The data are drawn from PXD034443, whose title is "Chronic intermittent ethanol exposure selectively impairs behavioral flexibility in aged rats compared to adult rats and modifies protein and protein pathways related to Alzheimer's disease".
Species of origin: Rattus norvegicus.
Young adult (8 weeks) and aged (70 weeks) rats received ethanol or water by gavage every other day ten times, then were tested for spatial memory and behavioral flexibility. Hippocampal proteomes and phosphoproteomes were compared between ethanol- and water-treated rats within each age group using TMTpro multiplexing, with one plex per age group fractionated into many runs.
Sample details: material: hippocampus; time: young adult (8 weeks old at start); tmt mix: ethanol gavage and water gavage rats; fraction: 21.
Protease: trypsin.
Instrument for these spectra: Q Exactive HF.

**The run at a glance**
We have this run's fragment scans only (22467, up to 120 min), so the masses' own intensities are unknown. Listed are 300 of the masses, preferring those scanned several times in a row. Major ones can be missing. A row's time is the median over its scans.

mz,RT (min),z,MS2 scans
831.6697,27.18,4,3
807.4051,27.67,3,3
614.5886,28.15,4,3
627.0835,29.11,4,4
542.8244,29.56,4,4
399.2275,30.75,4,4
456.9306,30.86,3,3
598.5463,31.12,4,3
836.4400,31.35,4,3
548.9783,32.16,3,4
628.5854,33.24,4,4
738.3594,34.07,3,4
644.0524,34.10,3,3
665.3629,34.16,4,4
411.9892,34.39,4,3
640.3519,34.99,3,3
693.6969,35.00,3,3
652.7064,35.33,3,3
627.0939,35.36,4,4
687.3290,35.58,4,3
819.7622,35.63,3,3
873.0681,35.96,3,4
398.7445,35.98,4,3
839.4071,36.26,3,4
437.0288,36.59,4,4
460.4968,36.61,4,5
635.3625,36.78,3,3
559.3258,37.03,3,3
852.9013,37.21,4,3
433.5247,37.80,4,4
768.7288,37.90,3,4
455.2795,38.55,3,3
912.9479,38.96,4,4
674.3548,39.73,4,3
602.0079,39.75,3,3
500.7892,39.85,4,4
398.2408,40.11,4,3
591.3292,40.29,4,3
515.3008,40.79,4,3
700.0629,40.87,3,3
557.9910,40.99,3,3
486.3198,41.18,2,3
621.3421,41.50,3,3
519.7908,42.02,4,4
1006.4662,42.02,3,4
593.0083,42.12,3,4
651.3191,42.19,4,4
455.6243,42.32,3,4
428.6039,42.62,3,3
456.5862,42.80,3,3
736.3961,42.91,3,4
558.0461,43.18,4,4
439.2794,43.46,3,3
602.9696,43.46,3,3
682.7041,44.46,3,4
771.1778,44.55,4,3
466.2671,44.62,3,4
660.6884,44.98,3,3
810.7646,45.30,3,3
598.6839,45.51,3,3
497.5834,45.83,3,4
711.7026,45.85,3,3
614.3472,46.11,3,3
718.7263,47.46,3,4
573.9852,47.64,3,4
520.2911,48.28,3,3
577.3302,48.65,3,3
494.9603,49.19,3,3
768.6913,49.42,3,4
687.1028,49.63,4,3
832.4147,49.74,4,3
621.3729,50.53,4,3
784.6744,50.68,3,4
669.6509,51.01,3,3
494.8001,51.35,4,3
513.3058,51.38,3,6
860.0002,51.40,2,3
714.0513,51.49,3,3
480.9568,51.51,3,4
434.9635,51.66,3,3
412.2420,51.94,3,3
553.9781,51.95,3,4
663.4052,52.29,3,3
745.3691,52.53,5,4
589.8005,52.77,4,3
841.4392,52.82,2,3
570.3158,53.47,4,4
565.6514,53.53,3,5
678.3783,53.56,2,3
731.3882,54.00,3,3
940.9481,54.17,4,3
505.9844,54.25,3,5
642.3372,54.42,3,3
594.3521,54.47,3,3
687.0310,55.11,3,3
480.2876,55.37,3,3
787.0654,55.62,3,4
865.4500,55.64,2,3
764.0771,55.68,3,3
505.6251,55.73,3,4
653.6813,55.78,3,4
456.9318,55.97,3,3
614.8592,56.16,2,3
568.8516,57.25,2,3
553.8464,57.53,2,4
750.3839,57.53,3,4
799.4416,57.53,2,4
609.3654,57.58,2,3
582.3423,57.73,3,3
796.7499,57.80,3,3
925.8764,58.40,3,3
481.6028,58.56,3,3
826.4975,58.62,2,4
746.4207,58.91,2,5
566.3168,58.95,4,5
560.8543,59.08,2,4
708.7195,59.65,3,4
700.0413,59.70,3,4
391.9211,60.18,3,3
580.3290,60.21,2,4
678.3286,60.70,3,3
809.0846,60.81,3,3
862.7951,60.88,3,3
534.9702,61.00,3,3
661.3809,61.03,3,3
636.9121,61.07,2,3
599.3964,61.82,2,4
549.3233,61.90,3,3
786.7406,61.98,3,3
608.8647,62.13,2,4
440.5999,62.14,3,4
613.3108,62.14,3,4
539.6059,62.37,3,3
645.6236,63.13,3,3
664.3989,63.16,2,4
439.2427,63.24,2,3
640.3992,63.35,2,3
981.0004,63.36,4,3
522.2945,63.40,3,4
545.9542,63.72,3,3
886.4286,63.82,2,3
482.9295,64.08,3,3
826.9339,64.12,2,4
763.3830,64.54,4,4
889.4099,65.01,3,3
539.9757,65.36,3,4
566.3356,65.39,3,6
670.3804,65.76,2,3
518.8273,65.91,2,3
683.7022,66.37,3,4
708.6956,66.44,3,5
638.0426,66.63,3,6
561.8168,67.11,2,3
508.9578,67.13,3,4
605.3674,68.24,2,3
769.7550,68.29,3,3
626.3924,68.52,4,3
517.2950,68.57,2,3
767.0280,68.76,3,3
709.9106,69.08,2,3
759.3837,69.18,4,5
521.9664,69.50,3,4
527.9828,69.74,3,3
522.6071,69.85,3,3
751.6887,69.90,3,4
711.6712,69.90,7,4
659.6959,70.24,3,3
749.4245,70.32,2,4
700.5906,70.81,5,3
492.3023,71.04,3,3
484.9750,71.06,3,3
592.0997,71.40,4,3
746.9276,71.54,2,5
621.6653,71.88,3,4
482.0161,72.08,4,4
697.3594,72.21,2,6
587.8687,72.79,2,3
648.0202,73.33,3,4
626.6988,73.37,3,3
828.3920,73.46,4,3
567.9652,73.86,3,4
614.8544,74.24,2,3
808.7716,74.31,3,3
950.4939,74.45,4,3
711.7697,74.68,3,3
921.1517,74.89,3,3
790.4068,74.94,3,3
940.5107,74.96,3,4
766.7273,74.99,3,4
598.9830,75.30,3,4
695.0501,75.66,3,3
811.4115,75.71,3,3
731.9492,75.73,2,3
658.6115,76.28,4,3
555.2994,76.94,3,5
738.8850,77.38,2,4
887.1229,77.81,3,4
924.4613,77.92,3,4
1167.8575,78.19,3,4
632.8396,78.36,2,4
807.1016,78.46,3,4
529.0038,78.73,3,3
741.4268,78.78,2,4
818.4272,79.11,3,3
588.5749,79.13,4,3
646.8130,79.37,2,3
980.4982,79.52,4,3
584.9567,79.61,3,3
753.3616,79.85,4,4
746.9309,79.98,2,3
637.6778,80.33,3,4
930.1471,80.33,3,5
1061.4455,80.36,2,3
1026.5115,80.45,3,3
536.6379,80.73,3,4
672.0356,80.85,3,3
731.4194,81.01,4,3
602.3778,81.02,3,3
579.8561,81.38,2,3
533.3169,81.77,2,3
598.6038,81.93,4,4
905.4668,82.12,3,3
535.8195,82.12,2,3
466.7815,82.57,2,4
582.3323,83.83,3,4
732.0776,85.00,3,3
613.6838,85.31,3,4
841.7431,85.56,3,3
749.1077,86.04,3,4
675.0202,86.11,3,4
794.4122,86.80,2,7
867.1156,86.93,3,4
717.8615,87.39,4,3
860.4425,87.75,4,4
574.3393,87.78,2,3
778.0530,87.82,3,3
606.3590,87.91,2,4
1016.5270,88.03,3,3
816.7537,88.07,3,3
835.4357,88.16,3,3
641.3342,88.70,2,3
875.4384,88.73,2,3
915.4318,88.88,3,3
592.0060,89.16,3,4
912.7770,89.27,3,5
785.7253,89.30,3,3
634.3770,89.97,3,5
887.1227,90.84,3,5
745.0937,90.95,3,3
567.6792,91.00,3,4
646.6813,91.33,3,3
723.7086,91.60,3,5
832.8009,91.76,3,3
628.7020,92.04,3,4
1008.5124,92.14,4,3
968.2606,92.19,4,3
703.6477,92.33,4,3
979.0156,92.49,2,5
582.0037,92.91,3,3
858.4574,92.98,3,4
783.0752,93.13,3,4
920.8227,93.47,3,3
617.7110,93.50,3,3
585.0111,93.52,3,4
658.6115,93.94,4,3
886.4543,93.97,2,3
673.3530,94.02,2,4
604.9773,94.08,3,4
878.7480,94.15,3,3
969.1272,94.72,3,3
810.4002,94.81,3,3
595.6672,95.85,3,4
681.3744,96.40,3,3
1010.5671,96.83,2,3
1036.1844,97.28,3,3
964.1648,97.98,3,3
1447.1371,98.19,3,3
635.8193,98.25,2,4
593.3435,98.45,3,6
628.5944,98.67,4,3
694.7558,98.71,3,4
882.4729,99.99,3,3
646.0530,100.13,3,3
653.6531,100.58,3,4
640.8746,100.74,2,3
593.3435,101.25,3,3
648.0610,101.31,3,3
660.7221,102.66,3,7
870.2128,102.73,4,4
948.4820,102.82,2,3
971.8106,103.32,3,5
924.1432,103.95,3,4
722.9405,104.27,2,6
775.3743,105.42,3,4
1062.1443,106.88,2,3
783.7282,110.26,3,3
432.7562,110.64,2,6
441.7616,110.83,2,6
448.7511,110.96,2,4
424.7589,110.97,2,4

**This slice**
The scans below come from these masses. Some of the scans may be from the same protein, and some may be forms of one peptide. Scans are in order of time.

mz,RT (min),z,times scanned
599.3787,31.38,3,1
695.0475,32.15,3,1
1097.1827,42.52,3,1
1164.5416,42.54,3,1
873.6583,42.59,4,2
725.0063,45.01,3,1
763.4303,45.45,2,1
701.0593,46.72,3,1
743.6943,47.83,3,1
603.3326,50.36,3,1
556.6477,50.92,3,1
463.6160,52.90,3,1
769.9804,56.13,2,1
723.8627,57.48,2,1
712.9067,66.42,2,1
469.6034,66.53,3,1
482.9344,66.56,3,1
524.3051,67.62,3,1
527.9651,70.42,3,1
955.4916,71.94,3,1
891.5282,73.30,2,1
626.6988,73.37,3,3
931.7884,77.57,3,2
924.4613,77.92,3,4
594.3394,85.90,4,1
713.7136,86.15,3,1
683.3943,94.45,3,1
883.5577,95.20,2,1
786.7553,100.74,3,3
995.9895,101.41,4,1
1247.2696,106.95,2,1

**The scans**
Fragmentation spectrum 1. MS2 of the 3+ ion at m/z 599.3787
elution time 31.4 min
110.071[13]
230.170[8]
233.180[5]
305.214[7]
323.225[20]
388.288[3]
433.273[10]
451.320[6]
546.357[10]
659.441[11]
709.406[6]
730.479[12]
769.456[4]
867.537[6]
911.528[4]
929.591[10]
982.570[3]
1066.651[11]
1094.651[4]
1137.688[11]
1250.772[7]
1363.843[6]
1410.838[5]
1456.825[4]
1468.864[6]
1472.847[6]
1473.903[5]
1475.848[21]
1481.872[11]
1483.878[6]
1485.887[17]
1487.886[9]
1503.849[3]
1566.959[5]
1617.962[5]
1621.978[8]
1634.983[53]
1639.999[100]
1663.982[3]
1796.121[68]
Ions assigned:
1066.65 → y11+
1137.69 → y12+ +A
1250.77 → y13+ +L
1363.84 → y14+ +L
433.27 → b2+ +[TMTpro]-AG
546.36 → b3+ +L
659.44 → b4+ +L
730.48 → b5+ +A
1796.12 → p+
305.21 → tag ion
Leading candidate: [TMTpro]-AGLLALLGPAGRVGAR
Conf.: medium, 70%
Protein: Similar to RIKEN cDNA 2010011I20 (Predicted), isoform CRA_a (Fam210b, F7FD17), if the peptide is right

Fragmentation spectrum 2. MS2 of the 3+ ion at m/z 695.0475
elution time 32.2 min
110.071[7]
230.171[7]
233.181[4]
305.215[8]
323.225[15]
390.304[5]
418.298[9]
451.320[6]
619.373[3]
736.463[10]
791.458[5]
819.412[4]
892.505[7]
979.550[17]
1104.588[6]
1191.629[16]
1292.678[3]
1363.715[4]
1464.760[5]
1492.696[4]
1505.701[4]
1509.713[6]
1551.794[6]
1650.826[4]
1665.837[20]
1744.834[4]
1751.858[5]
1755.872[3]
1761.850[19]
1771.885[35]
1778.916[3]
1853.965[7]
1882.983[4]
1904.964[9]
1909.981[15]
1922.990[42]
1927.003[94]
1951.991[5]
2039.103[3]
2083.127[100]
Ions assigned:
451.32 → y1+ +K[TMTpro]
736.46 → y3+ +RE
979.55 → y5+ +QD
1191.63 → y7+ +PD
1292.68 → y8+ +T
1363.72 → y9+ +A
1464.76 → y10+ +T
1551.79 → y11+ +S
1665.84 → y12+ +N
418.30 → b1+ +[TMTpro]-I
619.37 → b3+ +NS
791.46 → b5+ +TA
892.51 → b6+ +T
1104.59 → b8+ +PD
390.30 → a1+
2083.13 → p+
305.22 → tag ion
Leading candidate: [TMTpro]-INSTATPDQDREK[TMTpro]
Conf.: high, 99%
Protein: STE20-like serine/threonine-protein kinase (Slk, O08815)

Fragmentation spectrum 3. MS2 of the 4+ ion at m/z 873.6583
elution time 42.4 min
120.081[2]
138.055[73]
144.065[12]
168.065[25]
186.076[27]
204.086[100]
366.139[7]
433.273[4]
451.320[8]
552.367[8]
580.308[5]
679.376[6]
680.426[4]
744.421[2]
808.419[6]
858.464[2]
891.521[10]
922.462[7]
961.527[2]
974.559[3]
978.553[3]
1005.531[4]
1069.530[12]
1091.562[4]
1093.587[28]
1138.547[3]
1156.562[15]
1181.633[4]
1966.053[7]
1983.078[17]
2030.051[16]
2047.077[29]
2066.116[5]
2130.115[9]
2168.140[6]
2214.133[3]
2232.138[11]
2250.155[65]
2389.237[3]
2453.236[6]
Ions assigned:
451.32 → y1+ +K[TMTpro]
552.37 → y2+ +T
680.43 → y3+ +Q
891.52 → y5+ +PN
978.55 → y6+ +S
433.27 → b1+ +[TMTpro]-Q
580.31 → b2+ +M[Oxidation]
679.38 → b3+ +V
808.42 → b4+ +E
922.46 → b5+ +N
1069.53 → b6+ +F
1156.56 → b7+ +S
961.53 → y6-NH3+
744.42 → b4-CH4SO+
858.46 → b5-CH4SO+
1005.53 → b6-CH4SO+
1138.55 → b7-H2O+
138.06 → ox HexNAc fragment
144.07 → ox HexNAc fragment
168.07 → ox HexNAc-2H2O
186.08 → ox HexNAc-H2O
204.09 → ox HexNAc
366.14 → ox HexHexNAc
2047.08 → Y0+
2250.16 → Y1+
2453.24 → Y2+
120.08 → immonium F
Leading candidate: [TMTpro]-QM[Oxidation]VENFSPNQTK[TMTpro] carrying about 1445 Da of N-glycan of unsettled composition
Conf.: fairly high, 90%
Protein: Neurofascin (Nfasc, P97685)

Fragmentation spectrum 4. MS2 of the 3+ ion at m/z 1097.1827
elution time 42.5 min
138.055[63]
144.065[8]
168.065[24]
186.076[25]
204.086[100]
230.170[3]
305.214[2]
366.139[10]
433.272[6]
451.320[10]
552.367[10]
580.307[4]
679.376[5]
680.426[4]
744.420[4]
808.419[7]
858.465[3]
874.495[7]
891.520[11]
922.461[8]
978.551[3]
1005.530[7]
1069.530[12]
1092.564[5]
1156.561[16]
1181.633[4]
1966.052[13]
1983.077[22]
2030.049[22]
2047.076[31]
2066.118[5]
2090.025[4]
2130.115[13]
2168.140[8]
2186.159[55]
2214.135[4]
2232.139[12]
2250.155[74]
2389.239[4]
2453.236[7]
Ions assigned:
451.32 → y1+ +K[TMTpro]
552.37 → y2+ +T
680.43 → y3+ +Q
891.52 → y5+ +PN
978.55 → y6+ +S
433.27 → b1+ +[TMTpro]-Q
580.31 → b2+ +M[Oxidation]
679.38 → b3+ +V
808.42 → b4+ +E
922.46 → b5+ +N
1069.53 → b6+ +F
1156.56 → b7+ +S
874.50 → y5-NH3+
744.42 → b4-CH4SO+
858.47 → b5-CH4SO+
1005.53 → b6-CH4SO+
1092.56 → b7-CH4SO+
138.06 → ox HexNAc fragment
144.07 → ox HexNAc fragment
168.07 → ox HexNAc-2H2O
186.08 → ox HexNAc-H2O
204.09 → ox HexNAc
366.14 → ox HexHexNAc
2047.08 → Y0+
2250.16 → Y1+
2453.24 → Y2+
305.21 → tag ion
Leading candidate: [TMTpro]-QM[Oxidation]VENFSPNQTK[TMTpro] with an N-glycan of about 1241 Da, composition not settled, taking the precursor as the M+1 isotope peak
Conf.: fairly high, 90%
Protein: Neurofascin (Nfasc, P97685)

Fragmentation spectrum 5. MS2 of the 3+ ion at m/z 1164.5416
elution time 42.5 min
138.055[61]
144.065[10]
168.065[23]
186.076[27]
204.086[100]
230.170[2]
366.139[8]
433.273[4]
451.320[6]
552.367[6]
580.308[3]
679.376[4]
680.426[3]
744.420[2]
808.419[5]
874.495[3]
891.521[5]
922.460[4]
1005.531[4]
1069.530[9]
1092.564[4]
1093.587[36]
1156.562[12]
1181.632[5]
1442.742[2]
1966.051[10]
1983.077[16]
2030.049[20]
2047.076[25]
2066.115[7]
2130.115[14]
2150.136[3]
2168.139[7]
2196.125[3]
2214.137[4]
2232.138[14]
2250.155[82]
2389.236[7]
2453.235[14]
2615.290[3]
Ions assigned:
451.32 → y1+ +K[TMTpro]
552.37 → y2+ +T
680.43 → y3+ +Q
891.52 → y5+ +PN
433.27 → b1+ +[TMTpro]-Q
580.31 → b2+ +M[Oxidation]
679.38 → b3+ +V
808.42 → b4+ +E
922.46 → b5+ +N
1069.53 → b6+ +F
1156.56 → b7+ +S
874.50 → y5-NH3+
744.42 → b4-CH4SO+
1005.53 → b6-CH4SO+
1092.56 → b7-CH4SO+
138.06 → ox HexNAc fragment
144.07 → ox HexNAc fragment
168.07 → ox HexNAc-2H2O
186.08 → ox HexNAc-H2O
204.09 → ox HexNAc
366.14 → ox HexHexNAc
2047.08 → Y0+
2250.16 → Y1+
2453.24 → Y2+
2615.29 → Y3+
Leading candidate: [TMTpro]-QM[Oxidation]VENFSPNQTK[TMTpro], glycosylated (about 1445 Da of glycan, composition uncertain)
Conf.: fairly high, 90%
Protein: Neurofascin (Nfasc, P97685)

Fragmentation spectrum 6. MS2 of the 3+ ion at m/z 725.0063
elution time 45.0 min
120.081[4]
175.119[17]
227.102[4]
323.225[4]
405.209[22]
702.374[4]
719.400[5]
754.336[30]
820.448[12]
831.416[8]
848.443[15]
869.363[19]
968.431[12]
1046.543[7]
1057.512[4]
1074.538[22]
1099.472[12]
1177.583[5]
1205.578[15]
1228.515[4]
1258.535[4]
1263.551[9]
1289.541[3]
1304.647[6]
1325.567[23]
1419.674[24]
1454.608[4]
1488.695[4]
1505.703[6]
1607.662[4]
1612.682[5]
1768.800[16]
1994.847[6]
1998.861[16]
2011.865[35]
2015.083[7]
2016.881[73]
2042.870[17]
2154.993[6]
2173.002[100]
Ions assigned:
175.12 → y1+ +R
405.21 → y3+ +TE
754.34 → y6+ +SFD
869.36 → y7+ +D
968.43 → y8+ +V
1099.47 → y9+ +M
1228.52 → y10+ +E
1325.57 → y11+ +P
1454.61 → y12+ +E
719.40 → b3+ +[TMTpro]-REE
848.44 → b4+ +E
1074.54 → b6+ +PE
1205.58 → b7+ +M
1304.65 → b8+ +V
1419.67 → b9+ +D
1768.80 → b12+ +SFD
702.37 → b3-NH3+
831.42 → b4-NH3+
1057.51 → b6-NH3+
1488.70 → b10-H2O+
820.45 → a4+
1046.54 → a6+
1177.58 → a7+
2173.00 → p+
227.10 → internal EP
120.08 → immonium F
Leading candidate: [TMTpro]-REEEPEMVDSFDTER
Conf.: high, 99%
Protein: Mitochondrial ribosomal protein L55 (Predicted), isoform CRA_a (Mrpl55, A6HEY4)

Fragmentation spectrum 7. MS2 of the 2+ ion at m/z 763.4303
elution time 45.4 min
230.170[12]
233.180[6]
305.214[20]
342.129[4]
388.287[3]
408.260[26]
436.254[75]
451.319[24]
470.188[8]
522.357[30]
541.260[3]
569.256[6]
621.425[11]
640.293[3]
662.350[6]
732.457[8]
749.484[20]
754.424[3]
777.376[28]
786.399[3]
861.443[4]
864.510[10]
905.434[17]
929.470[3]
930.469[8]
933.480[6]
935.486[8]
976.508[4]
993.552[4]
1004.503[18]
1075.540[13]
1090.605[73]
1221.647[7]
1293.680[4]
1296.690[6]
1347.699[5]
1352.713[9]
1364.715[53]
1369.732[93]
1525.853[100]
Ions assigned:
451.32 → y1+ +K[TMTpro]
522.36 → y2+ +A
621.43 → y3+ +V
749.48 → y4+ +Q
864.51 → y5+ +D
993.55 → y6+ +E
1090.61 → y7+ +P
436.25 → b1+ +[TMTpro]-M
662.35 → b3+ +PE
777.38 → b4+ +D
905.43 → b5+ +Q
1004.50 → b6+ +V
1075.54 → b7+ +A
732.46 → y4-NH3+
408.26 → a1+
976.51 → a6+
754.42 → p-H2O++
1525.85 → p+
342.13 → internal PED
470.19 → internal PEDQ
569.26 → internal PEDQV
640.29 → internal PEDQVA
305.21 → tag ion
Leading candidate: [TMTpro]-MPEDQVAK[TMTpro]
Conf.: high, 99%
Protein: Neurofascin (Nfasc, P97685)

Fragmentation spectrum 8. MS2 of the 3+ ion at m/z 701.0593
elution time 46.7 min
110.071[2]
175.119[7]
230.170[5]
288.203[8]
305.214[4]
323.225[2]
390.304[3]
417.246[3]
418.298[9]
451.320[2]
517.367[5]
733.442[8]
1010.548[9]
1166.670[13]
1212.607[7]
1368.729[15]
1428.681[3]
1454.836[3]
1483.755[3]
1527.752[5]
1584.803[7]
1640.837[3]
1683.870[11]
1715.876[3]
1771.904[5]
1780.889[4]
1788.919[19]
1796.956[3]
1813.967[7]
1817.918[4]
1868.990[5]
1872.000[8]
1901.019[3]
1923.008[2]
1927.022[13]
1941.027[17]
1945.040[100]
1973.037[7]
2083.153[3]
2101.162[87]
Ions assigned:
175.12 → y1+ +R
288.20 → y2+ +L
417.25 → y3+ +E
1166.67 → y7+
1368.73 → y9+ +SD
1483.76 → y10+ +D
1584.80 → y11+ +T
1683.87 → y12+ +V
418.30 → b1+ +[TMTpro]-I
517.37 → b2+ +V
733.44 → b4+ +TD
1454.84 → b8+
1813.97 → b11+ +TEE
1796.96 → b11-NH3+
390.30 → a1+
2101.16 → p+
305.21 → tag ion
Leading candidate: [TMTpro]-IVTDSDSK[TMTpro]TEELR
Conf.: high, 99%
Protein: STE20-like serine/threonine-protein kinase (Slk, O08815)

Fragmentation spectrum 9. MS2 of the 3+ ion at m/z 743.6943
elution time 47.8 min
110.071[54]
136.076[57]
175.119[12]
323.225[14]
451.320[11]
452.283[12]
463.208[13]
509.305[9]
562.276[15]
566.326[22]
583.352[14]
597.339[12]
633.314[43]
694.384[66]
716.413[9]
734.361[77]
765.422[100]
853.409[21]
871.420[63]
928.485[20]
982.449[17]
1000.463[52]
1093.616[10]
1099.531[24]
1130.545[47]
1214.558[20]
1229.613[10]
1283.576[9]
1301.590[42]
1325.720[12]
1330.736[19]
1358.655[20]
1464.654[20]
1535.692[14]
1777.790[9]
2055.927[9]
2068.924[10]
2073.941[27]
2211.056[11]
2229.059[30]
Ions assigned:
175.12 → y1+ +R
463.21 → y3+ +QC[Carbamidomethyl]
562.28 → y4+ +V
633.31 → y5+ +A
734.36 → y6+ +T
871.42 → y7+ +H
1000.46 → y8+ +E
1099.53 → y9+ +V
1214.56 → y10+ +D
1301.59 → y11+ +S
1464.65 → y12+ +Y
1535.69 → y13+ +A
1777.79 → y16+ +GGQ
452.28 → b1+ +[TMTpro]-F
509.31 → b2+ +G
566.33 → b3+ +G
694.38 → b4+ +Q
765.42 → b5+ +A
928.49 → b6+ +Y
1130.55 → b8+ +SD
1229.61 → b9+ +V
1358.66 → b10+ +E
853.41 → y7-H2O+
982.45 → y8-H2O+
1283.58 → y11-H2O+
2229.06 → p+
110.07 → immonium H
136.08 → immonium Y
Leading candidate: [TMTpro]-FGGQAYSDVEHTAVQC[Carbamidomethyl]R
Conf.: high, 99%
Protein: TM2 domain-containing protein 2 (Tm2d2, Q566R2)

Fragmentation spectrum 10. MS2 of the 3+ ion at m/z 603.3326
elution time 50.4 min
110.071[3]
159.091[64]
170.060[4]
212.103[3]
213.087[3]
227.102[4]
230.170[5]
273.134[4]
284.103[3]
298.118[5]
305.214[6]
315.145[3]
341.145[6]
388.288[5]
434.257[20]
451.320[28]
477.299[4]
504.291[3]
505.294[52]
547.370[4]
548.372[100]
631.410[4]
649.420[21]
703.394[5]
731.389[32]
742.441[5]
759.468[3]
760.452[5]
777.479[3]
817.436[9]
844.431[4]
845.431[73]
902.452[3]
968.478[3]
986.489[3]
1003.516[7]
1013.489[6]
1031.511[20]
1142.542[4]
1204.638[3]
Ions assigned:
451.32 → y1+ +K[TMTpro]
548.37 → y2+ +P
649.42 → y3+ +T
777.48 → y4+ +Q
434.26 → b1+ +[TMTpro]-E
505.29 → b2+ +A
731.39 → b4+ +PE
845.43 → b5+ +N
1031.51 → b6+ +W
631.41 → y3-H2O+
759.47 → y4-H2O+
760.45 → y4-NH3+
1142.54 → b7-NH3+
477.30 → a2+
703.39 → a4+
817.44 → a5+
1003.52 → a6+
227.10 → internal PE
315.15 → internal WQ
341.15 → internal PEN
159.09 → immonium W
305.21 → tag ion
Leading candidate: [TMTpro]-EAPENWQTPK[TMTpro]
Conf.: high, 99%
Protein: Small ribosomal subunit protein mS38 (Aurkaip1, F7EYT4)

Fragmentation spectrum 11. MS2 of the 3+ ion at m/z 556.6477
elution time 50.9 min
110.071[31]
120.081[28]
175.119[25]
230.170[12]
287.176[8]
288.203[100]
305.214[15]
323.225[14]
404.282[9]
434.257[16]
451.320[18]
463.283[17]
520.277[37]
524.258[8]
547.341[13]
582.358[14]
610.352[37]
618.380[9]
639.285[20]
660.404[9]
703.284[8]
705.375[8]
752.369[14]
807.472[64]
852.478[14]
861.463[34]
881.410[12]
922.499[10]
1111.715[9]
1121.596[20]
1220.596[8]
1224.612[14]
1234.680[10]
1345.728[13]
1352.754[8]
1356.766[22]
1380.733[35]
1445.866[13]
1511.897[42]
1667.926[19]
Ions assigned:
175.12 → y1+ +R
288.20 → y2+ +L
922.50 → y7+
1121.60 → y9+ +AQ
1234.68 → y10+ +L
434.26 → b1+ +[TMTpro]-E
547.34 → b2+ +L
618.38 → b3+ +A
1380.73 → b9+
1667.93 → p+
305.21 → tag ion
Leading candidate: [TMTpro]-ELAQQYETILR
Conf.: high, 99%
Protein: Synaptic vesicle glycoprotein 2A (Sv2a, Q02563)

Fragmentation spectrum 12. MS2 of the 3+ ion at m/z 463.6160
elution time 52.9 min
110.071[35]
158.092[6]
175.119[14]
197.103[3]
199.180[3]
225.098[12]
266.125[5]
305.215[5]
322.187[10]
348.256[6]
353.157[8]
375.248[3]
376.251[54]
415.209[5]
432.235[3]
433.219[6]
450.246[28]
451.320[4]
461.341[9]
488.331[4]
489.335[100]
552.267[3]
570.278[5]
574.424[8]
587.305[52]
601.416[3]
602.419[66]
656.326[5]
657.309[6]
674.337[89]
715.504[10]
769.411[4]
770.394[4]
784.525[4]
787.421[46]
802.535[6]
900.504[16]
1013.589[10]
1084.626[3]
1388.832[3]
Ions assigned:
175.12 → y1+ +R
322.19 → y2+ +F
450.25 → y3+ +Q
587.31 → y4+ +H
674.34 → y5+ +S
787.42 → y6+ +L
900.50 → y7+ +L
1013.59 → y8+ +L
376.25 → b1+ +[TMTpro]-A
489.34 → b2+ +L
602.42 → b3+ +L
715.50 → b4+ +L
802.54 → b5+ +S
158.09 → y1-NH3+
432.24 → y3-H2O+
433.22 → y3-NH3+
570.28 → y4-NH3+
656.33 → y5-H2O+
657.31 → y5-NH3+
769.41 → y6-H2O+
770.39 → y6-NH3+
784.53 → b5-H2O+
348.26 → a1+
461.34 → a2+
574.42 → a3+
1388.83 → p+
197.10 → internal SH-CO
225.10 → internal SH
266.13 → internal HQ
353.16 → internal SHQ
110.07 → immonium H
305.22 → tag ion
Leading candidate: [TMTpro]-ALLLSHQFR
Conf.: high, 99%
Protein: Transmembrane protein 201 (Tmem201, D3ZBW3)

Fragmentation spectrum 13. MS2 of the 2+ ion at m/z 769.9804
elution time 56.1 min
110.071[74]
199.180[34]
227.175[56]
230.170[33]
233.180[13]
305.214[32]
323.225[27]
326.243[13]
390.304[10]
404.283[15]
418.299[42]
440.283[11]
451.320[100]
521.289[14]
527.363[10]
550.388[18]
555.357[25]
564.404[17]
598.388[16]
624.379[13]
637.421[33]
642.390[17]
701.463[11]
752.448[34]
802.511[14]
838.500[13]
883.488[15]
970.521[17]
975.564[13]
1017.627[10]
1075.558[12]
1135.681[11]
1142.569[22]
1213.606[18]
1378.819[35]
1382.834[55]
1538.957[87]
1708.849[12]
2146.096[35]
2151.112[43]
Ions assigned:
451.32 → y1+ +K[TMTpro]
564.40 → y2+ +I
701.46 → y3+ +H
802.51 → y4+ +T
1135.68 → y7+ +FSV
404.28 → b1+ +[TMTpro]-V
838.50 → b5+
975.56 → b6+ +H
1538.96 → p+
110.07 → immonium H
305.21 → tag ion
Leading candidate: [TMTpro]-VFSVTHIK[TMTpro]
Conf.: high, 98%
Protein: Synaptic vesicle glycoprotein 2A (Sv2a, Q02563)

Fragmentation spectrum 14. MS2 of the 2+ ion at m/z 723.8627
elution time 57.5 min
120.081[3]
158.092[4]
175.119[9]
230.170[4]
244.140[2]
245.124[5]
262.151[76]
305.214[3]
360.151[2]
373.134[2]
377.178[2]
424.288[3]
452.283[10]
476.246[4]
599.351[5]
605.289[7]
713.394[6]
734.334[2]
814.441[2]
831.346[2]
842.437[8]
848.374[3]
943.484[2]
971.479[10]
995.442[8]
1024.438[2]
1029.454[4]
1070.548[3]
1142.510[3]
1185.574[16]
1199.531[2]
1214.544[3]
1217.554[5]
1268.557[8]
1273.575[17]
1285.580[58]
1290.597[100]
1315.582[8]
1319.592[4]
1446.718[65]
Ions assigned:
175.12 → y1+ +R
262.15 → y2+ +S
377.18 → y3+ +D
476.25 → y4+ +V
605.29 → y5+ +E
734.33 → y6+ +E
848.37 → y7+ +N
995.44 → y8+ +F
452.28 → b1+ +[TMTpro]-F
599.35 → b2+ +F
713.39 → b3+ +N
842.44 → b4+ +E
971.48 → b5+ +E
1070.55 → b6+ +V
1185.57 → b7+ +D
158.09 → y1-NH3+
244.14 → y2-H2O+
245.12 → y2-NH3+
360.15 → y3-NH3+
831.35 → y7-NH3+
424.29 → a1+
814.44 → a4+
943.48 → a5+
1446.72 → p+
373.13 → internal NEE
120.08 → immonium F
305.21 → tag ion
Leading candidate: [TMTpro]-FFNEEVDSR
Conf.: high, 99%
Protein: Complex I assembly factor ACAD9, mitochondrial (Acad9, B1WC61)

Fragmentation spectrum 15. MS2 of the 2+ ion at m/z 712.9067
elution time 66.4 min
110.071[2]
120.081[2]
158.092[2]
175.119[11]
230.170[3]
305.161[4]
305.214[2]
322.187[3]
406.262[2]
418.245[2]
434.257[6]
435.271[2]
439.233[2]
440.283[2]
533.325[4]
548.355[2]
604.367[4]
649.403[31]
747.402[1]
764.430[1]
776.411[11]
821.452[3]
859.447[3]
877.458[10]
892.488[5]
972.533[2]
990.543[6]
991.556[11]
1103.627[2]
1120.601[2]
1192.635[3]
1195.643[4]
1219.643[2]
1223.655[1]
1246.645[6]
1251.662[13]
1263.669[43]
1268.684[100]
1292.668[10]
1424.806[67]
Ions assigned:
175.12 → y1+ +R
322.19 → y2+ +F
435.27 → y3+ +I
548.36 → y4+ +I
649.40 → y5+ +T
764.43 → y6+ +D
821.45 → y7+ +G
892.49 → y8+ +A
991.56 → y9+ +V
434.26 → b1+ +[TMTpro]-E
533.33 → b2+ +V
604.37 → b3+ +A
776.41 → b5+ +GD
877.46 → b6+ +T
990.54 → b7+ +I
1103.63 → b8+ +I
158.09 → y1-NH3+
305.16 → y2-NH3+
418.25 → y3-NH3+
747.40 → y6-NH3+
859.45 → b6-H2O+
972.53 → b7-H2O+
406.26 → a1+
1424.81 → p+
120.08 → immonium F
305.21 → tag ion
Leading candidate: [TMTpro]-EVAGDTIIFR
Conf.: high, 99%
Protein: Neurofascin (Nfasc, P97685)

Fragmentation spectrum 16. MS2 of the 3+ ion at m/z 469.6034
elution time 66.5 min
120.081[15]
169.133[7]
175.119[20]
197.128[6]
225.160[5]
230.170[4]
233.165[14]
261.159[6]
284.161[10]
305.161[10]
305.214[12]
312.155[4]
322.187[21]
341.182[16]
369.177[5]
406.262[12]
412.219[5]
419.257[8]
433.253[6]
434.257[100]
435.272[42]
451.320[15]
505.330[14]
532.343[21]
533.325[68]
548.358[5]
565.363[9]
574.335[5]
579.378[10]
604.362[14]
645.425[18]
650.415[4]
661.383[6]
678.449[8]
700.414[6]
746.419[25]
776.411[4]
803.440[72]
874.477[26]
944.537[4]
Compared with scan 15, the neutral mass is about 18.01 Da lighter. Recurring here: scan 15's b1+, b2+, b3+, b5+, y1+, y2+, y3+ and y4+. Shifted by that mass: that scan's y6+ to 746.42, y7+ to 803.44, y8+ to 874.48.
Ions assigned:
175.12 → y1+ +R
322.19 → y2+ +F
435.27 → y3+ +I
548.36 → y4+ +I
746.42 → y6+ +DT[Dehydrated]
803.44 → y7+ +G
874.48 → y8+ +A
434.26 → b1+ +[TMTpro]-E
533.33 → b2+ +V
604.36 → b3+ +A
661.38 → b4+ +G
776.41 → b5+ +D
305.16 → y2-NH3+
406.26 → a1+
505.33 → a2+
169.13 → internal T[Dehydrated]I-CO
197.13 → internal T[Dehydrated]I
233.17 → internal IF-CO
261.16 → internal IF
312.16 → internal DT[Dehydrated]I
369.18 → internal GDT[Dehydrated]I
120.08 → immonium F
305.21 → tag ion
Leading candidate: [TMTpro]-EVAGDT[Dehydrated]IIFR
Conf.: medium, 80%
Not ruled out: [TMTpro]-EVAGD[Dehydrated]TIIFR (very low, 10%)
Too few site-determining ions to place the modification firmly.
Protein: Neurofascin (Nfasc, P97685)

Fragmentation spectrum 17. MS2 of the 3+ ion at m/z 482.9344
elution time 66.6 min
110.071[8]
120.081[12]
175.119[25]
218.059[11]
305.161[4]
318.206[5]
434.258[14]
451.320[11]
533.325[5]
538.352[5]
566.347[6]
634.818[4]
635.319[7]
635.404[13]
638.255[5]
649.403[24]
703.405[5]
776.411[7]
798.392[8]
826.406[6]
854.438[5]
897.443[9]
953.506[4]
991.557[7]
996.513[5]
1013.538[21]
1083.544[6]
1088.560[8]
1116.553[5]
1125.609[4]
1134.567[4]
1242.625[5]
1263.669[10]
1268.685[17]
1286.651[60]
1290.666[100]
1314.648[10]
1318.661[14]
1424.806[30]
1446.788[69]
Ions assigned: no ion series assigned
Leading candidate: unidentified

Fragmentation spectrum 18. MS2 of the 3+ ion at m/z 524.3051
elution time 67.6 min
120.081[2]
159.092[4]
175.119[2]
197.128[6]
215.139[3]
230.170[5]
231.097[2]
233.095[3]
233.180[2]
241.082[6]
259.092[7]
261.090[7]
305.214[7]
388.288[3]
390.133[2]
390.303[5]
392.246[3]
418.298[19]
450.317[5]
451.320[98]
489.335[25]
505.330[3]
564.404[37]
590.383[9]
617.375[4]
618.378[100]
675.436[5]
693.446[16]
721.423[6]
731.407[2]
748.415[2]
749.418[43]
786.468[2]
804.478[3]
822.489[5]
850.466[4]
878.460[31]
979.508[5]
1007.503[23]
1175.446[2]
Ions assigned:
451.32 → y1+ +K[TMTpro]
564.40 → y2+ +I
693.45 → y3+ +E
822.49 → y4+ +E
418.30 → b1+ +[TMTpro]-L
489.34 → b2+ +A
618.38 → b3+ +E
749.42 → b4+ +M
878.46 → b5+ +E
1007.50 → b6+ +E
675.44 → y3-H2O+
804.48 → y4-H2O+
731.41 → b4-H2O+
390.30 → a1+
590.38 → a3+
721.42 → a4+
850.47 → a5+
979.51 → a6+
231.10 → internal EE-CO
233.10 → internal EM-CO
241.08 → internal EE-H2O
259.09 → internal EE
261.09 → internal EM
390.13 → internal EME
305.21 → tag ion
Leading candidate: [TMTpro]-LAEMEEIK[TMTpro]
Conf.: high, 99%
Protein: Early endosome antigen 1 (Eea1, A0A8I6AIN6)

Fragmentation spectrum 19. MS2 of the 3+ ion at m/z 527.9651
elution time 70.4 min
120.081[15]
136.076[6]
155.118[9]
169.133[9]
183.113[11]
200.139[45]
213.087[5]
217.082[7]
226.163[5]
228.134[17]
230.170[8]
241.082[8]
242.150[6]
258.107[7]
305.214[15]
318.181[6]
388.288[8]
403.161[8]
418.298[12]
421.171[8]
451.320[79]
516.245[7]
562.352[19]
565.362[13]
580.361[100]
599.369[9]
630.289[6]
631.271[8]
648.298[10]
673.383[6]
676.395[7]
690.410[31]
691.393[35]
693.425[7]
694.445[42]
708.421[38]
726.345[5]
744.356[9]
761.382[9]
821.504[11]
Ions assigned:
451.32 → y1+ +K[TMTpro]
226.16 → y1++
580.36 → y2+ +E
708.42 → y3+ +Q
821.50 → y4+ +I
228.13 → b2+ +NL
648.30 → b6+
761.38 → b7+ +L
562.35 → y2-H2O+
690.41 → y3-H2O+
691.39 → y3-NH3+
630.29 → b6-H2O+
631.27 → b6-NH3+
744.36 → b7-NH3+
200.14 → a2+
217.08 → internal SE
242.15 → internal IQ
258.11 → internal QE
318.18 → internal FGL
421.17 → internal SEFG
120.08 → immonium F
305.21 → tag ion
Leading candidate: NLSEFGLIQEK[TMTpro]
Conf.: high, 99%
Protein: Complex I assembly factor ACAD9, mitochondrial (Acad9, B1WC61)

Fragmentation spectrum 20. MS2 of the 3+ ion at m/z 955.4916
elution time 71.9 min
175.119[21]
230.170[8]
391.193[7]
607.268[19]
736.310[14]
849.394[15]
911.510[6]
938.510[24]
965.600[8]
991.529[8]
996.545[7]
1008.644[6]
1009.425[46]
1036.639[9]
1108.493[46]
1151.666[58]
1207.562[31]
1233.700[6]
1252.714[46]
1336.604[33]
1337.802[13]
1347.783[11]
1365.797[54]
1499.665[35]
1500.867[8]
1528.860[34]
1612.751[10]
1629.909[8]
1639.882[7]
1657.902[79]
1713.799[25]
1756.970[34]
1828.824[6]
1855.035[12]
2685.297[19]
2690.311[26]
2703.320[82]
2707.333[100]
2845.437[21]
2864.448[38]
Ions assigned:
175.12 → y1+ +R
391.19 → y3+ +SE
607.27 → y5+ +SE
736.31 → y6+ +E
849.39 → y7+ +L
1009.43 → y8+ +C[Carbamidomethyl]
1108.49 → y9+ +V
1207.56 → y10+ +V
1336.60 → y11+ +E
1499.67 → y12+ +Y
1612.75 → y13+ +L
1713.80 → y14+ +T
1828.82 → y15+ +D
965.60 → b3+ +[TMTpro]-K[TMTpro]NN
1036.64 → b4+ +A
1151.67 → b5+ +D
1252.71 → b6+ +T
1365.80 → b7+ +L
1528.86 → b8+ +Y
1657.90 → b9+ +E
1756.97 → b10+ +V
1347.78 → b7-H2O+
1639.88 → b9-H2O+
1008.64 → a4+
1337.80 → a7+
1500.87 → a8+
1629.91 → a9+
2864.45 → p+
Leading candidate: [TMTpro]-K[TMTpro]NNADTLYEVVC[Carbamidomethyl]LESESER
Conf.: high, 99%
Protein: RAB GTPase activating protein 1 (Rabgap1, D3ZX42)

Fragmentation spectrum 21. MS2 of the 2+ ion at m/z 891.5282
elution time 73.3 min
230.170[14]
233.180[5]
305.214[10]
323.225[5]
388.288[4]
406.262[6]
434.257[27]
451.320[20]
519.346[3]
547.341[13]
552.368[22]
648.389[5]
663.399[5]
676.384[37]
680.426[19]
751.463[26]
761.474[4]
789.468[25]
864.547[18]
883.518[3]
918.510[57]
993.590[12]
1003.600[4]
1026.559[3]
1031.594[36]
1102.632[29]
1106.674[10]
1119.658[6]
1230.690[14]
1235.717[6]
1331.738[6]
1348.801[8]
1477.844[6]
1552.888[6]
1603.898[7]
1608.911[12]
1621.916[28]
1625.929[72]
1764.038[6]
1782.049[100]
Ions assigned:
451.32 → y1+ +K[TMTpro]
552.37 → y2+ +T
680.43 → y3+ +Q
751.46 → y4+ +A
864.55 → y5+ +L
993.59 → y6+ +E
1106.67 → y7+ +L
1235.72 → y8+ +E
1348.80 → y9+ +L
434.26 → b1+ +[TMTpro]-E
547.34 → b2+ +L
676.38 → b3+ +E
789.47 → b4+ +L
918.51 → b5+ +E
1031.59 → b6+ +L
1102.63 → b7+ +A
1230.69 → b8+ +Q
1331.74 → b9+ +T
663.40 → y3-NH3+
406.26 → a1+
519.35 → a2+
648.39 → a3+
761.47 → a4+
1003.60 → a6+
1782.05 → p+
305.21 → tag ion
Leading candidate: [TMTpro]-ELELELAQTK[TMTpro]
Conf.: high, 99%
Protein: RAB GTPase activating protein 1 (Rabgap1, D3ZX42)

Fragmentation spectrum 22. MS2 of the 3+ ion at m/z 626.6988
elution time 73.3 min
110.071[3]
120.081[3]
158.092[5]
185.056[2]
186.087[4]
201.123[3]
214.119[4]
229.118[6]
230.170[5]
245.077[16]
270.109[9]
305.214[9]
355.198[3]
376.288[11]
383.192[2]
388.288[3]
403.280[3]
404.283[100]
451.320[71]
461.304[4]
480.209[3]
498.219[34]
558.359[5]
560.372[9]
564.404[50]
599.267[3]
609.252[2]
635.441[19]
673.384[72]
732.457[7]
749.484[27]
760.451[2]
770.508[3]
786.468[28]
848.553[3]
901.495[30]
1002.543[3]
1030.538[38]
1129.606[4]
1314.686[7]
Ions assigned:
451.32 → y1+ +K[TMTpro]
564.40 → y2+ +L
635.44 → y3+ +A
749.48 → y4+ +N
848.55 → y5+ +V
404.28 → b1+ +[TMTpro]-V
558.36 → b3+ +PG
673.38 → b4+ +D
786.47 → b5+ +I
901.50 → b6+ +D
1030.54 → b7+ +E
1129.61 → b8+ +V
1314.69 → b10+ +NA
732.46 → y4-NH3+
376.29 → a1+
1002.54 → a7+
158.09 → internal NA-CO
186.09 → internal NA
201.12 → internal DI-CO
214.12 → internal VN
229.12 → internal DI
245.08 → internal DE
270.11 → internal PGD
383.19 → internal PGDI
498.22 → internal PGDID
305.21 → tag ion
Leading candidate: [TMTpro]-VPGDIDEVNALK[TMTpro]
Conf.: high, 99%
Protein: Rho GTPase-activating protein 39 (Arhgap39, A6HSD4)

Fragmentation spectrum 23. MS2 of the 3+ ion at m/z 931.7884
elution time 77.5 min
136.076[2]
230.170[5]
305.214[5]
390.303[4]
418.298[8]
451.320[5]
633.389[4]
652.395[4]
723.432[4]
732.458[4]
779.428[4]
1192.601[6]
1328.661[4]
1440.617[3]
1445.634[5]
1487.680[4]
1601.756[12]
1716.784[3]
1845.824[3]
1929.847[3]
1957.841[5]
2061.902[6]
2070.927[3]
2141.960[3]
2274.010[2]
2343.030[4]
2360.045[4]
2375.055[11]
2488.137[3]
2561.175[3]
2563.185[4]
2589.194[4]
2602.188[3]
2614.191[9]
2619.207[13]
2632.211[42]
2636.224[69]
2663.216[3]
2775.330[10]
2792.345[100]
Ions assigned:
451.32 → y1+ +K[TMTpro]
652.40 → y3+ +SN
723.43 → y4+ +A
1601.76 → y11+
1716.78 → y12+ +D
1845.82 → y13+ +E
2061.90 → y15+ +SE
418.30 → b1+ +[TMTpro]-I
633.39 → b3+ +TN
732.46 → b4+ +V
1192.60 → b8+
1487.68 → b11+ +SGE[Cation:Na]
1957.84 → b14+ +YFC[Carbamidomethyl]
2070.93 → b15+ +L
2141.96 → b16+ +A
2343.03 → b18+ +SN
390.30 → a1+
1929.85 → a14+
136.08 → immonium Y
305.21 → tag ion
Leading candidate: [TMTpro]-ITNVSEEDSGEYFC[Carbamidomethyl]LASNK[TMTpro] with a sodium ion in place of a proton (+21.982 Da); the site is not settled
Conf.: fairly high, 90%
Protein: Neurofascin (Nfasc, P97685)

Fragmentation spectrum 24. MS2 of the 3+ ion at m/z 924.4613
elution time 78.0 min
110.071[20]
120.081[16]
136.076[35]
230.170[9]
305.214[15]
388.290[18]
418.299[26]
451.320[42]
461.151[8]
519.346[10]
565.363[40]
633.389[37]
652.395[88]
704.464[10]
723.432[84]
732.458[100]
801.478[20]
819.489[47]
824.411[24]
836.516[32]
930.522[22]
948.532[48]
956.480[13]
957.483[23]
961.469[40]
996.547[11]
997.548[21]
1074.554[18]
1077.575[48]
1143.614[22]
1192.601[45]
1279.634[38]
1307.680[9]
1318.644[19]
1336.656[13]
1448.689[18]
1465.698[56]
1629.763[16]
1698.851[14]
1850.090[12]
Compared with scan 23, the neutral mass is about 21.98 Da lighter. Shared peaks include that scan's b1+, b3+, b4+, b8+, y1+, y3+ and y4+. Shifted by that mass: scan 23's b11+ to 1465.70.
Ions assigned:
451.32 → y1+ +K[TMTpro]
565.36 → y2+ +N
652.40 → y3+ +S
723.43 → y4+ +A
836.52 → y5+ +L
996.55 → y6+ +C[Carbamidomethyl]
1143.61 → y7+ +F
418.30 → b1+ +[TMTpro]-I
519.35 → b2+ +T
633.39 → b3+ +N
732.46 → b4+ +V
819.49 → b5+ +S
948.53 → b6+ +E
1077.58 → b7+ +E
1192.60 → b8+ +D
1279.63 → b9+ +S
1336.66 → b10+ +G
1465.70 → b11+ +E
801.48 → b5-H2O+
930.52 → b6-H2O+
1318.64 → b10-H2O+
704.46 → a4+
461.15 → internal SEED
120.08 → immonium F
136.08 → immonium Y
305.21 → tag ion
Leading candidate: [TMTpro]-ITNVSEEDSGEYFC[Carbamidomethyl]LASNK[TMTpro]
Conf.: high, 99%
Protein: Neurofascin (Nfasc, P97685)

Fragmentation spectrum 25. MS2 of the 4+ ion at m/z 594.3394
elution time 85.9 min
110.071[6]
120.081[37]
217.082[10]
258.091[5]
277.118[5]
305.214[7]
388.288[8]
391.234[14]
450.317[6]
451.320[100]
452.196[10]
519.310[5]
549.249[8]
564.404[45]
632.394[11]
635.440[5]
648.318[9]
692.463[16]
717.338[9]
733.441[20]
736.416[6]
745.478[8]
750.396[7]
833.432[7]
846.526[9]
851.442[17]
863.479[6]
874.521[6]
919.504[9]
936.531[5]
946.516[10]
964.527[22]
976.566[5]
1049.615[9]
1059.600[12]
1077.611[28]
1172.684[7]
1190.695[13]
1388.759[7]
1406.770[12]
Ions assigned:
451.32 → y1+ +K[TMTpro]
564.40 → y2+ +L
635.44 → y3+ +A
692.46 → y4+ +G
736.42 → b4+
851.44 → b5+ +D
964.53 → b6+ +L
1077.61 → b7+ +L
1190.70 → b8+ +L
1406.77 → b10+ +TD
833.43 → b5-H2O+
946.52 → b6-H2O+
1059.60 → b7-H2O+
1172.68 → b8-H2O+
1388.76 → b10-H2O+
936.53 → a6+
1049.62 → a7+
217.08 → internal TD
277.12 → internal FE
750.40 → internal SK[TMTpro]DD
120.08 → immonium F
305.21 → tag ion
Leading candidate: TSK[TMTpro]DDLLLTDFEGALK[TMTpro]
Conf.: high, 99%
Protein: RAB GTPase activating protein 1 (Rabgap1, D3ZX42)

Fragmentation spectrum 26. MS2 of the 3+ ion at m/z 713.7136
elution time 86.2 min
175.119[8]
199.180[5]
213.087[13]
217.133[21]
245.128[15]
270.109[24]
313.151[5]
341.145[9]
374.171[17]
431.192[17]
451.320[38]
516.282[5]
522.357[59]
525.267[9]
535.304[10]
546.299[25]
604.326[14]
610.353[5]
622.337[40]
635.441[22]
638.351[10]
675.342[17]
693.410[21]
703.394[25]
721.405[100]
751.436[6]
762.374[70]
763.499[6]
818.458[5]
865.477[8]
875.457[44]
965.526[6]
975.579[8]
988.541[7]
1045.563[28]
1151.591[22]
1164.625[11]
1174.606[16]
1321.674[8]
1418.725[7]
Ions assigned:
175.12 → y1+ +R
546.30 → y5+
675.34 → y6+ +E
762.37 → y7+ +S
875.46 → y8+ +L
988.54 → y9+ +L
1045.56 → y10+ +G
1174.61 → y11+ +E
1321.67 → y12+ +F
1418.73 → y13+ +P
535.30 → b2+ +[TMTpro]-TE
622.34 → b3+ +S
721.41 → b4+ +V
818.46 → b5+ +P
965.53 → b6+ +F
1151.59 → b8+ +EG
604.33 → b3-H2O+
703.39 → b4-H2O+
693.41 → a4+
217.13 → internal PF-CO
245.13 → internal PF
374.17 → internal PFE
431.19 → internal PFEG
Leading candidate: [TMTpro]-TESVPFEGLLSEGSNIR
Conf.: high, 99%
Protein: Seizure 6-like protein (Sez6l, D4AD89)

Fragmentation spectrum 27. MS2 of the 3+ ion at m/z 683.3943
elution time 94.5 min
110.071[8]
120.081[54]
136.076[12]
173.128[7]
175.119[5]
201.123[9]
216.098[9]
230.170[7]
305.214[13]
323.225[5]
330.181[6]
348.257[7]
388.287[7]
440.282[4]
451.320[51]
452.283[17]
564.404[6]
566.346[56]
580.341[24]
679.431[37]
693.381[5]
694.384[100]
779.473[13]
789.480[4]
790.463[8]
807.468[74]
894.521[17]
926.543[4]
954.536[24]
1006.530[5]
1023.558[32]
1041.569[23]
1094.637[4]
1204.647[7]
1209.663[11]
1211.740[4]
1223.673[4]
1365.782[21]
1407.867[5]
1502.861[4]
Ions assigned:
451.32 → y1+ +K[TMTpro]
566.35 → y2+ +D
679.43 → y3+ +L
894.52 → y5+ +SQ
1094.64 → y7+ +SL
452.28 → b1+ +[TMTpro]-F
580.34 → b2+ +Q
694.38 → b3+ +N
807.47 → b4+ +L
954.54 → b5+ +F
1041.57 → b6+ +S
789.48 → y4-H2O+
790.46 → y4-NH3+
1023.56 → b6-H2O+
1223.67 → b8-H2O+
779.47 → a4+
926.54 → a5+
173.13 → internal SL-CO
201.12 → internal SL
216.10 → internal SQ
120.08 → immonium F
305.21 → tag ion
Leading candidate: [TMTpro]-FQNLFSLSQLDK[TMTpro]
Conf.: high, 99%
Protein: Complex I assembly factor ACAD9, mitochondrial (Acad9, B1WC61)

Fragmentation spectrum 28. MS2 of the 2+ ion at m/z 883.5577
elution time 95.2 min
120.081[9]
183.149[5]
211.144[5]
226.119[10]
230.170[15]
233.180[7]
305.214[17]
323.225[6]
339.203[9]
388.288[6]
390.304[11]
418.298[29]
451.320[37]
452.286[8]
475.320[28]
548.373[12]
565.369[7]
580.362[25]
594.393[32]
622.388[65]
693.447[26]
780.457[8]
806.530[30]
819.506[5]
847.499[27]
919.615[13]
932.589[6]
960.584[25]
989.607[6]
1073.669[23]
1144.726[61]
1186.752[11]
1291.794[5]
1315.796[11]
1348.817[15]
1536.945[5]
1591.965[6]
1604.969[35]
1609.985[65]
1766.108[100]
Ions assigned:
451.32 → y1+ +K[TMTpro]
580.36 → y2+ +E
693.45 → y3+ +L
806.53 → y4+ +L
919.62 → y5+ +I
1144.73 → y7+ +PQ
1291.79 → y8+ +F
1348.82 → y9+ +G
418.30 → b1+ +[TMTpro]-L
475.32 → b2+ +G
622.39 → b3+ +F
847.50 → b5+ +PQ
960.58 → b6+ +I
1073.67 → b7+ +L
1186.75 → b8+ +L
1315.80 → b9+ +E
390.30 → a1+
594.39 → a3+
819.51 → a5+
932.59 → a6+
1766.11 → p+
226.12 → internal PQ
339.20 → internal PQI
452.29 → internal PQIL
565.37 → internal PQILL
120.08 → immonium F
305.21 → tag ion
Leading candidate: [TMTpro]-LGFPQILLEK[TMTpro]
Conf.: high, 99%
Protein: Rho GTPase-activating protein 39 (Arhgap39, A6HSD4)

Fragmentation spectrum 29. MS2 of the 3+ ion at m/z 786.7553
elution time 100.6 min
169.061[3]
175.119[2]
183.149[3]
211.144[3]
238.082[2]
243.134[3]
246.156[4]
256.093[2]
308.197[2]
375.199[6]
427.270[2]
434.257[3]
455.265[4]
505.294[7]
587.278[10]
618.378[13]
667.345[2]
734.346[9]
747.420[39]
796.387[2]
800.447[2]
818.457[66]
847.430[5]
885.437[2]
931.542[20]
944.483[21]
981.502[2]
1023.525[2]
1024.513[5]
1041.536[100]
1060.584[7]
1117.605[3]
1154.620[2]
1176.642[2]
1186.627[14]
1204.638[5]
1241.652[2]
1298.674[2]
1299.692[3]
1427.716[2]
Ions assigned:
175.12 → y1+ +R
246.16 → y2+ +A
375.20 → y3+ +E
587.28 → y5+ +PD
734.35 → y6+ +F
847.43 → y7+ +L
944.48 → y8+ +P
1041.54 → y9+ +P
1154.62 → y10+ +L
1241.65 → y11+ +S
1298.67 → y12+ +G
1427.72 → y13+ +E
434.26 → b1+ +[TMTpro]-E
505.29 → b2+ +A
618.38 → b3+ +L
747.42 → b4+ +E
818.46 → b5+ +A
931.54 → b6+ +L
1060.58 → b7+ +E
1117.61 → b8+ +G
1204.64 → b9+ +S
1023.53 → y9-H2O+
1024.51 → y9-NH3+
800.45 → b5-H2O+
1186.63 → b9-H2O+
1176.64 → a9+
183.15 → internal LP-CO
211.14 → internal LP
243.13 → internal LE
308.20 → internal LPP
455.27 → internal PPLF
667.35 → internal PPLFPD
Leading candidate: [TMTpro]-EALEALEGSLPPLFPDEAR
Conf.: high, 99%
Protein: Seizure 6-like protein (Sez6l, D4AD89)

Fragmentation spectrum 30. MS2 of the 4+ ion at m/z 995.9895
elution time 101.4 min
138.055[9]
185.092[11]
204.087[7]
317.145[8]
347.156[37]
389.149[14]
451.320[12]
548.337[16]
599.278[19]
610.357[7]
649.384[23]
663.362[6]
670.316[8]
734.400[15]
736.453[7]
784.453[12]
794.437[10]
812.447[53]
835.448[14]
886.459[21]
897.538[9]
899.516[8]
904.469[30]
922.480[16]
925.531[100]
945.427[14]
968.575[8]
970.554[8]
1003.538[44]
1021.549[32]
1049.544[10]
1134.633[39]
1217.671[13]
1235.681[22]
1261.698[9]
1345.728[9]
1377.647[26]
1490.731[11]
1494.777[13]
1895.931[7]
Ions assigned:
347.16 → y4+
945.43 → y10+
663.36 → b4+
734.40 → b5+ +A
835.45 → b6+ +T
922.48 → b7+ +S
1021.55 → b8+ +V
1134.63 → b9+ +L
1235.68 → b10+ +T
1494.78 → b12+ +QM
1895.93 → b16+
904.47 → b7-H2O+
1003.54 → b8-H2O+
1217.67 → b10-H2O+
1345.73 → b11-H2O+
185.09 → internal PS
317.15 → internal QST
599.28 → internal PSSQAQ
610.36 → internal PALSQI
Leading candidate: [TMTpro]-TEAGATSVLTQMADQSTEPALSQIVMAPSSQAQPSGS
Conf.: fairly high, 90%
Protein: Cyclic AMP-dependent transcription factor ATF-2 (Atf2, Q00969)

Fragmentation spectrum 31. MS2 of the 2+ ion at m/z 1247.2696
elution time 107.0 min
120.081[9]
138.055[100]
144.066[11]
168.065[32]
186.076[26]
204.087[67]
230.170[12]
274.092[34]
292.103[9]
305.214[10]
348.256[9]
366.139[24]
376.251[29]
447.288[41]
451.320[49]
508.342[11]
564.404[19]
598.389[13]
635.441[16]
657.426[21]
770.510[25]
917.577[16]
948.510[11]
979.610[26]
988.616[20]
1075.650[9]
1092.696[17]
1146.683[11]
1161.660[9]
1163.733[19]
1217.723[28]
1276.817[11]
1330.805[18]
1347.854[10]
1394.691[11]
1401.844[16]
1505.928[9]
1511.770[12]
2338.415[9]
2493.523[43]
Ions assigned:
451.32 → y1+ +K[TMTpro]
564.40 → y2+ +L
635.44 → y3+ +A
979.61 → y7+
1092.70 → y8+ +L
1163.73 → y9+ +A
1276.82 → y10+ +L
1347.85 → y11+ +A
1505.93 → y13+ +SA
376.25 → b1+ +[TMTpro]-A
447.29 → b2+ +A
657.43 → b4+ +PI
770.51 → b5+ +L
917.58 → b6+ +F
988.62 → b7+ +A
1075.65 → b8+ +S
1146.68 → b9+ +A
1217.72 → b10+ +A
1330.81 → b11+ +L
1401.84 → b12+ +A
348.26 → a1+
2493.52 → p+
120.08 → immonium F
305.21 → tag ion
Leading candidate: [TMTpro]-AAPILFASAALALGSSLALK[TMTpro]
Conf.: high, 99%
Protein: Synaptic vesicle glycoprotein 2A (Sv2a, Q02563)

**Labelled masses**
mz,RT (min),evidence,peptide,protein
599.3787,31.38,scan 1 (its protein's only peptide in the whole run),[TMTpro]-AGLLALLGPAGRVGAR (uncertain),"Fam210b, if the peptide is right (rests on one peptide)"
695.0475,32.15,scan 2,[TMTpro]-INSTATPDQDREK[TMTpro],Slk
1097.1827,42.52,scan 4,"[TMTpro]-QM[Oxidation]VENFSPNQTK[TMTpro], glycosylated (about 1241 Da of glycan, composition uncertain), taking the precursor as the M+1 isotope peak",Nfasc
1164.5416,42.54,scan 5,"[TMTpro]-QM[Oxidation]VENFSPNQTK[TMTpro], glycosylated (about 1445 Da of glycan, composition uncertain)",Nfasc
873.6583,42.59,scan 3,[TMTpro]-QM[Oxidation]VENFSPNQTK[TMTpro] plus an N-glycan near 1445 Da; its composition is open,Nfasc
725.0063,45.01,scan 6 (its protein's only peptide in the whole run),[TMTpro]-REEEPEMVDSFDTER,Mrpl55 (rests on one peptide)
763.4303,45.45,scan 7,[TMTpro]-MPEDQVAK[TMTpro],Nfasc
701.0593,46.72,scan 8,[TMTpro]-IVTDSDSK[TMTpro]TEELR,Slk
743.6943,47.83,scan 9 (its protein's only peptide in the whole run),[TMTpro]-FGGQAYSDVEHTAVQC[Carbamidomethyl]R,Tm2d2 (rests on one peptide)
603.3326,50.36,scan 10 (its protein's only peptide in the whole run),[TMTpro]-EAPENWQTPK[TMTpro],Aurkaip1 (rests on one peptide)
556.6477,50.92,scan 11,[TMTpro]-ELAQQYETILR,Sv2a
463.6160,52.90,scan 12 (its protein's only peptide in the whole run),[TMTpro]-ALLLSHQFR,Tmem201 (rests on one peptide)
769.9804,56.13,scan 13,[TMTpro]-VFSVTHIK[TMTpro],Sv2a
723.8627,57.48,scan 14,[TMTpro]-FFNEEVDSR,Acad9
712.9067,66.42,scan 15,[TMTpro]-EVAGDTIIFR,Nfasc
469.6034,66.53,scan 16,[TMTpro]-EVAGDT[Dehydrated]IIFR (site uncertain),Nfasc
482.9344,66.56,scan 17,no label,-
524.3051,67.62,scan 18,[TMTpro]-LAEMEEIK[TMTpro],Eea1
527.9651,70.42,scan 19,NLSEFGLIQEK[TMTpro],Acad9
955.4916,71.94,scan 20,[TMTpro]-K[TMTpro]NNADTLYEVVC[Carbamidomethyl]LESESER,Rabgap1
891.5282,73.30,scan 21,[TMTpro]-ELELELAQTK[TMTpro],Rabgap1
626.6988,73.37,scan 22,[TMTpro]-VPGDIDEVNALK[TMTpro],Arhgap39
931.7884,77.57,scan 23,"[TMTpro]-ITNVSEEDSGEYFC[Carbamidomethyl]LASNK[TMTpro] and a sodium ion in place of a proton (+21.982 Da), position not fixed by the fragments",Nfasc
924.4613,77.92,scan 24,[TMTpro]-ITNVSEEDSGEYFC[Carbamidomethyl]LASNK[TMTpro],Nfasc
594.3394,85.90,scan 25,TSK[TMTpro]DDLLLTDFEGALK[TMTpro],Rabgap1
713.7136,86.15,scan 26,[TMTpro]-TESVPFEGLLSEGSNIR,Sez6l
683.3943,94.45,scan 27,[TMTpro]-FQNLFSLSQLDK[TMTpro],Acad9
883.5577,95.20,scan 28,[TMTpro]-LGFPQILLEK[TMTpro],Arhgap39
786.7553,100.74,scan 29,[TMTpro]-EALEALEGSLPPLFPDEAR,Sez6l
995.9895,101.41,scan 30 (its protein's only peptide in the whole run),[TMTpro]-TEAGATSVLTQMADQSTEPALSQIVMAPSSQAQPSGS,Atf2 (rests on one peptide)
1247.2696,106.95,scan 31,[TMTpro]-AAPILFASAALALGSSLALK[TMTpro],Sv2a

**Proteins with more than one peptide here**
- Scans 2 and 8: 2 peptides of STE20-like serine/threonine-protein kinase (Slk, O08815). These scans cover residues 811-823 and 1060-1072 of its 1206 residues.
- Scans 3, 4, 5, 7, 15, 16, 23 and 24: 4 peptides of Neurofascin (Nfasc, P97685). These scans cover residues 303-321, 387-396, 527-534 and 873-884 of its 1240 residues.
- Scans 11, 13 and 31: 3 peptides of Synaptic vesicle glycoprotein 2A (Sv2a, Q02563). These scans cover residues 147-157, 391-398 and 713-732 of its 742 residues.
- Scans 14, 19 and 27: 3 peptides of Complex I assembly factor ACAD9, mitochondrial (Acad9, B1WC61). These scans cover residues 81-89, 339-349 and 581-592 of its 625 residues.
- Scans 20, 21 and 25: 3 peptides of RAB GTPase activating protein 1 (Rabgap1, D3ZX42). These scans cover residues 461-479, 762-777 and 1005-1014 of its 1065 residues.
- Scans 22 and 28: 2 peptides of Rho GTPase-activating protein 39 (Arhgap39, A6HSD4). These scans cover residues 620-629 and 959-970 of its 1203 residues.
- Scans 26 and 29: 2 peptides of Seizure 6-like protein (Sez6l, D4AD89). These scans cover residues 73-91 and 465-481 of its 964 residues.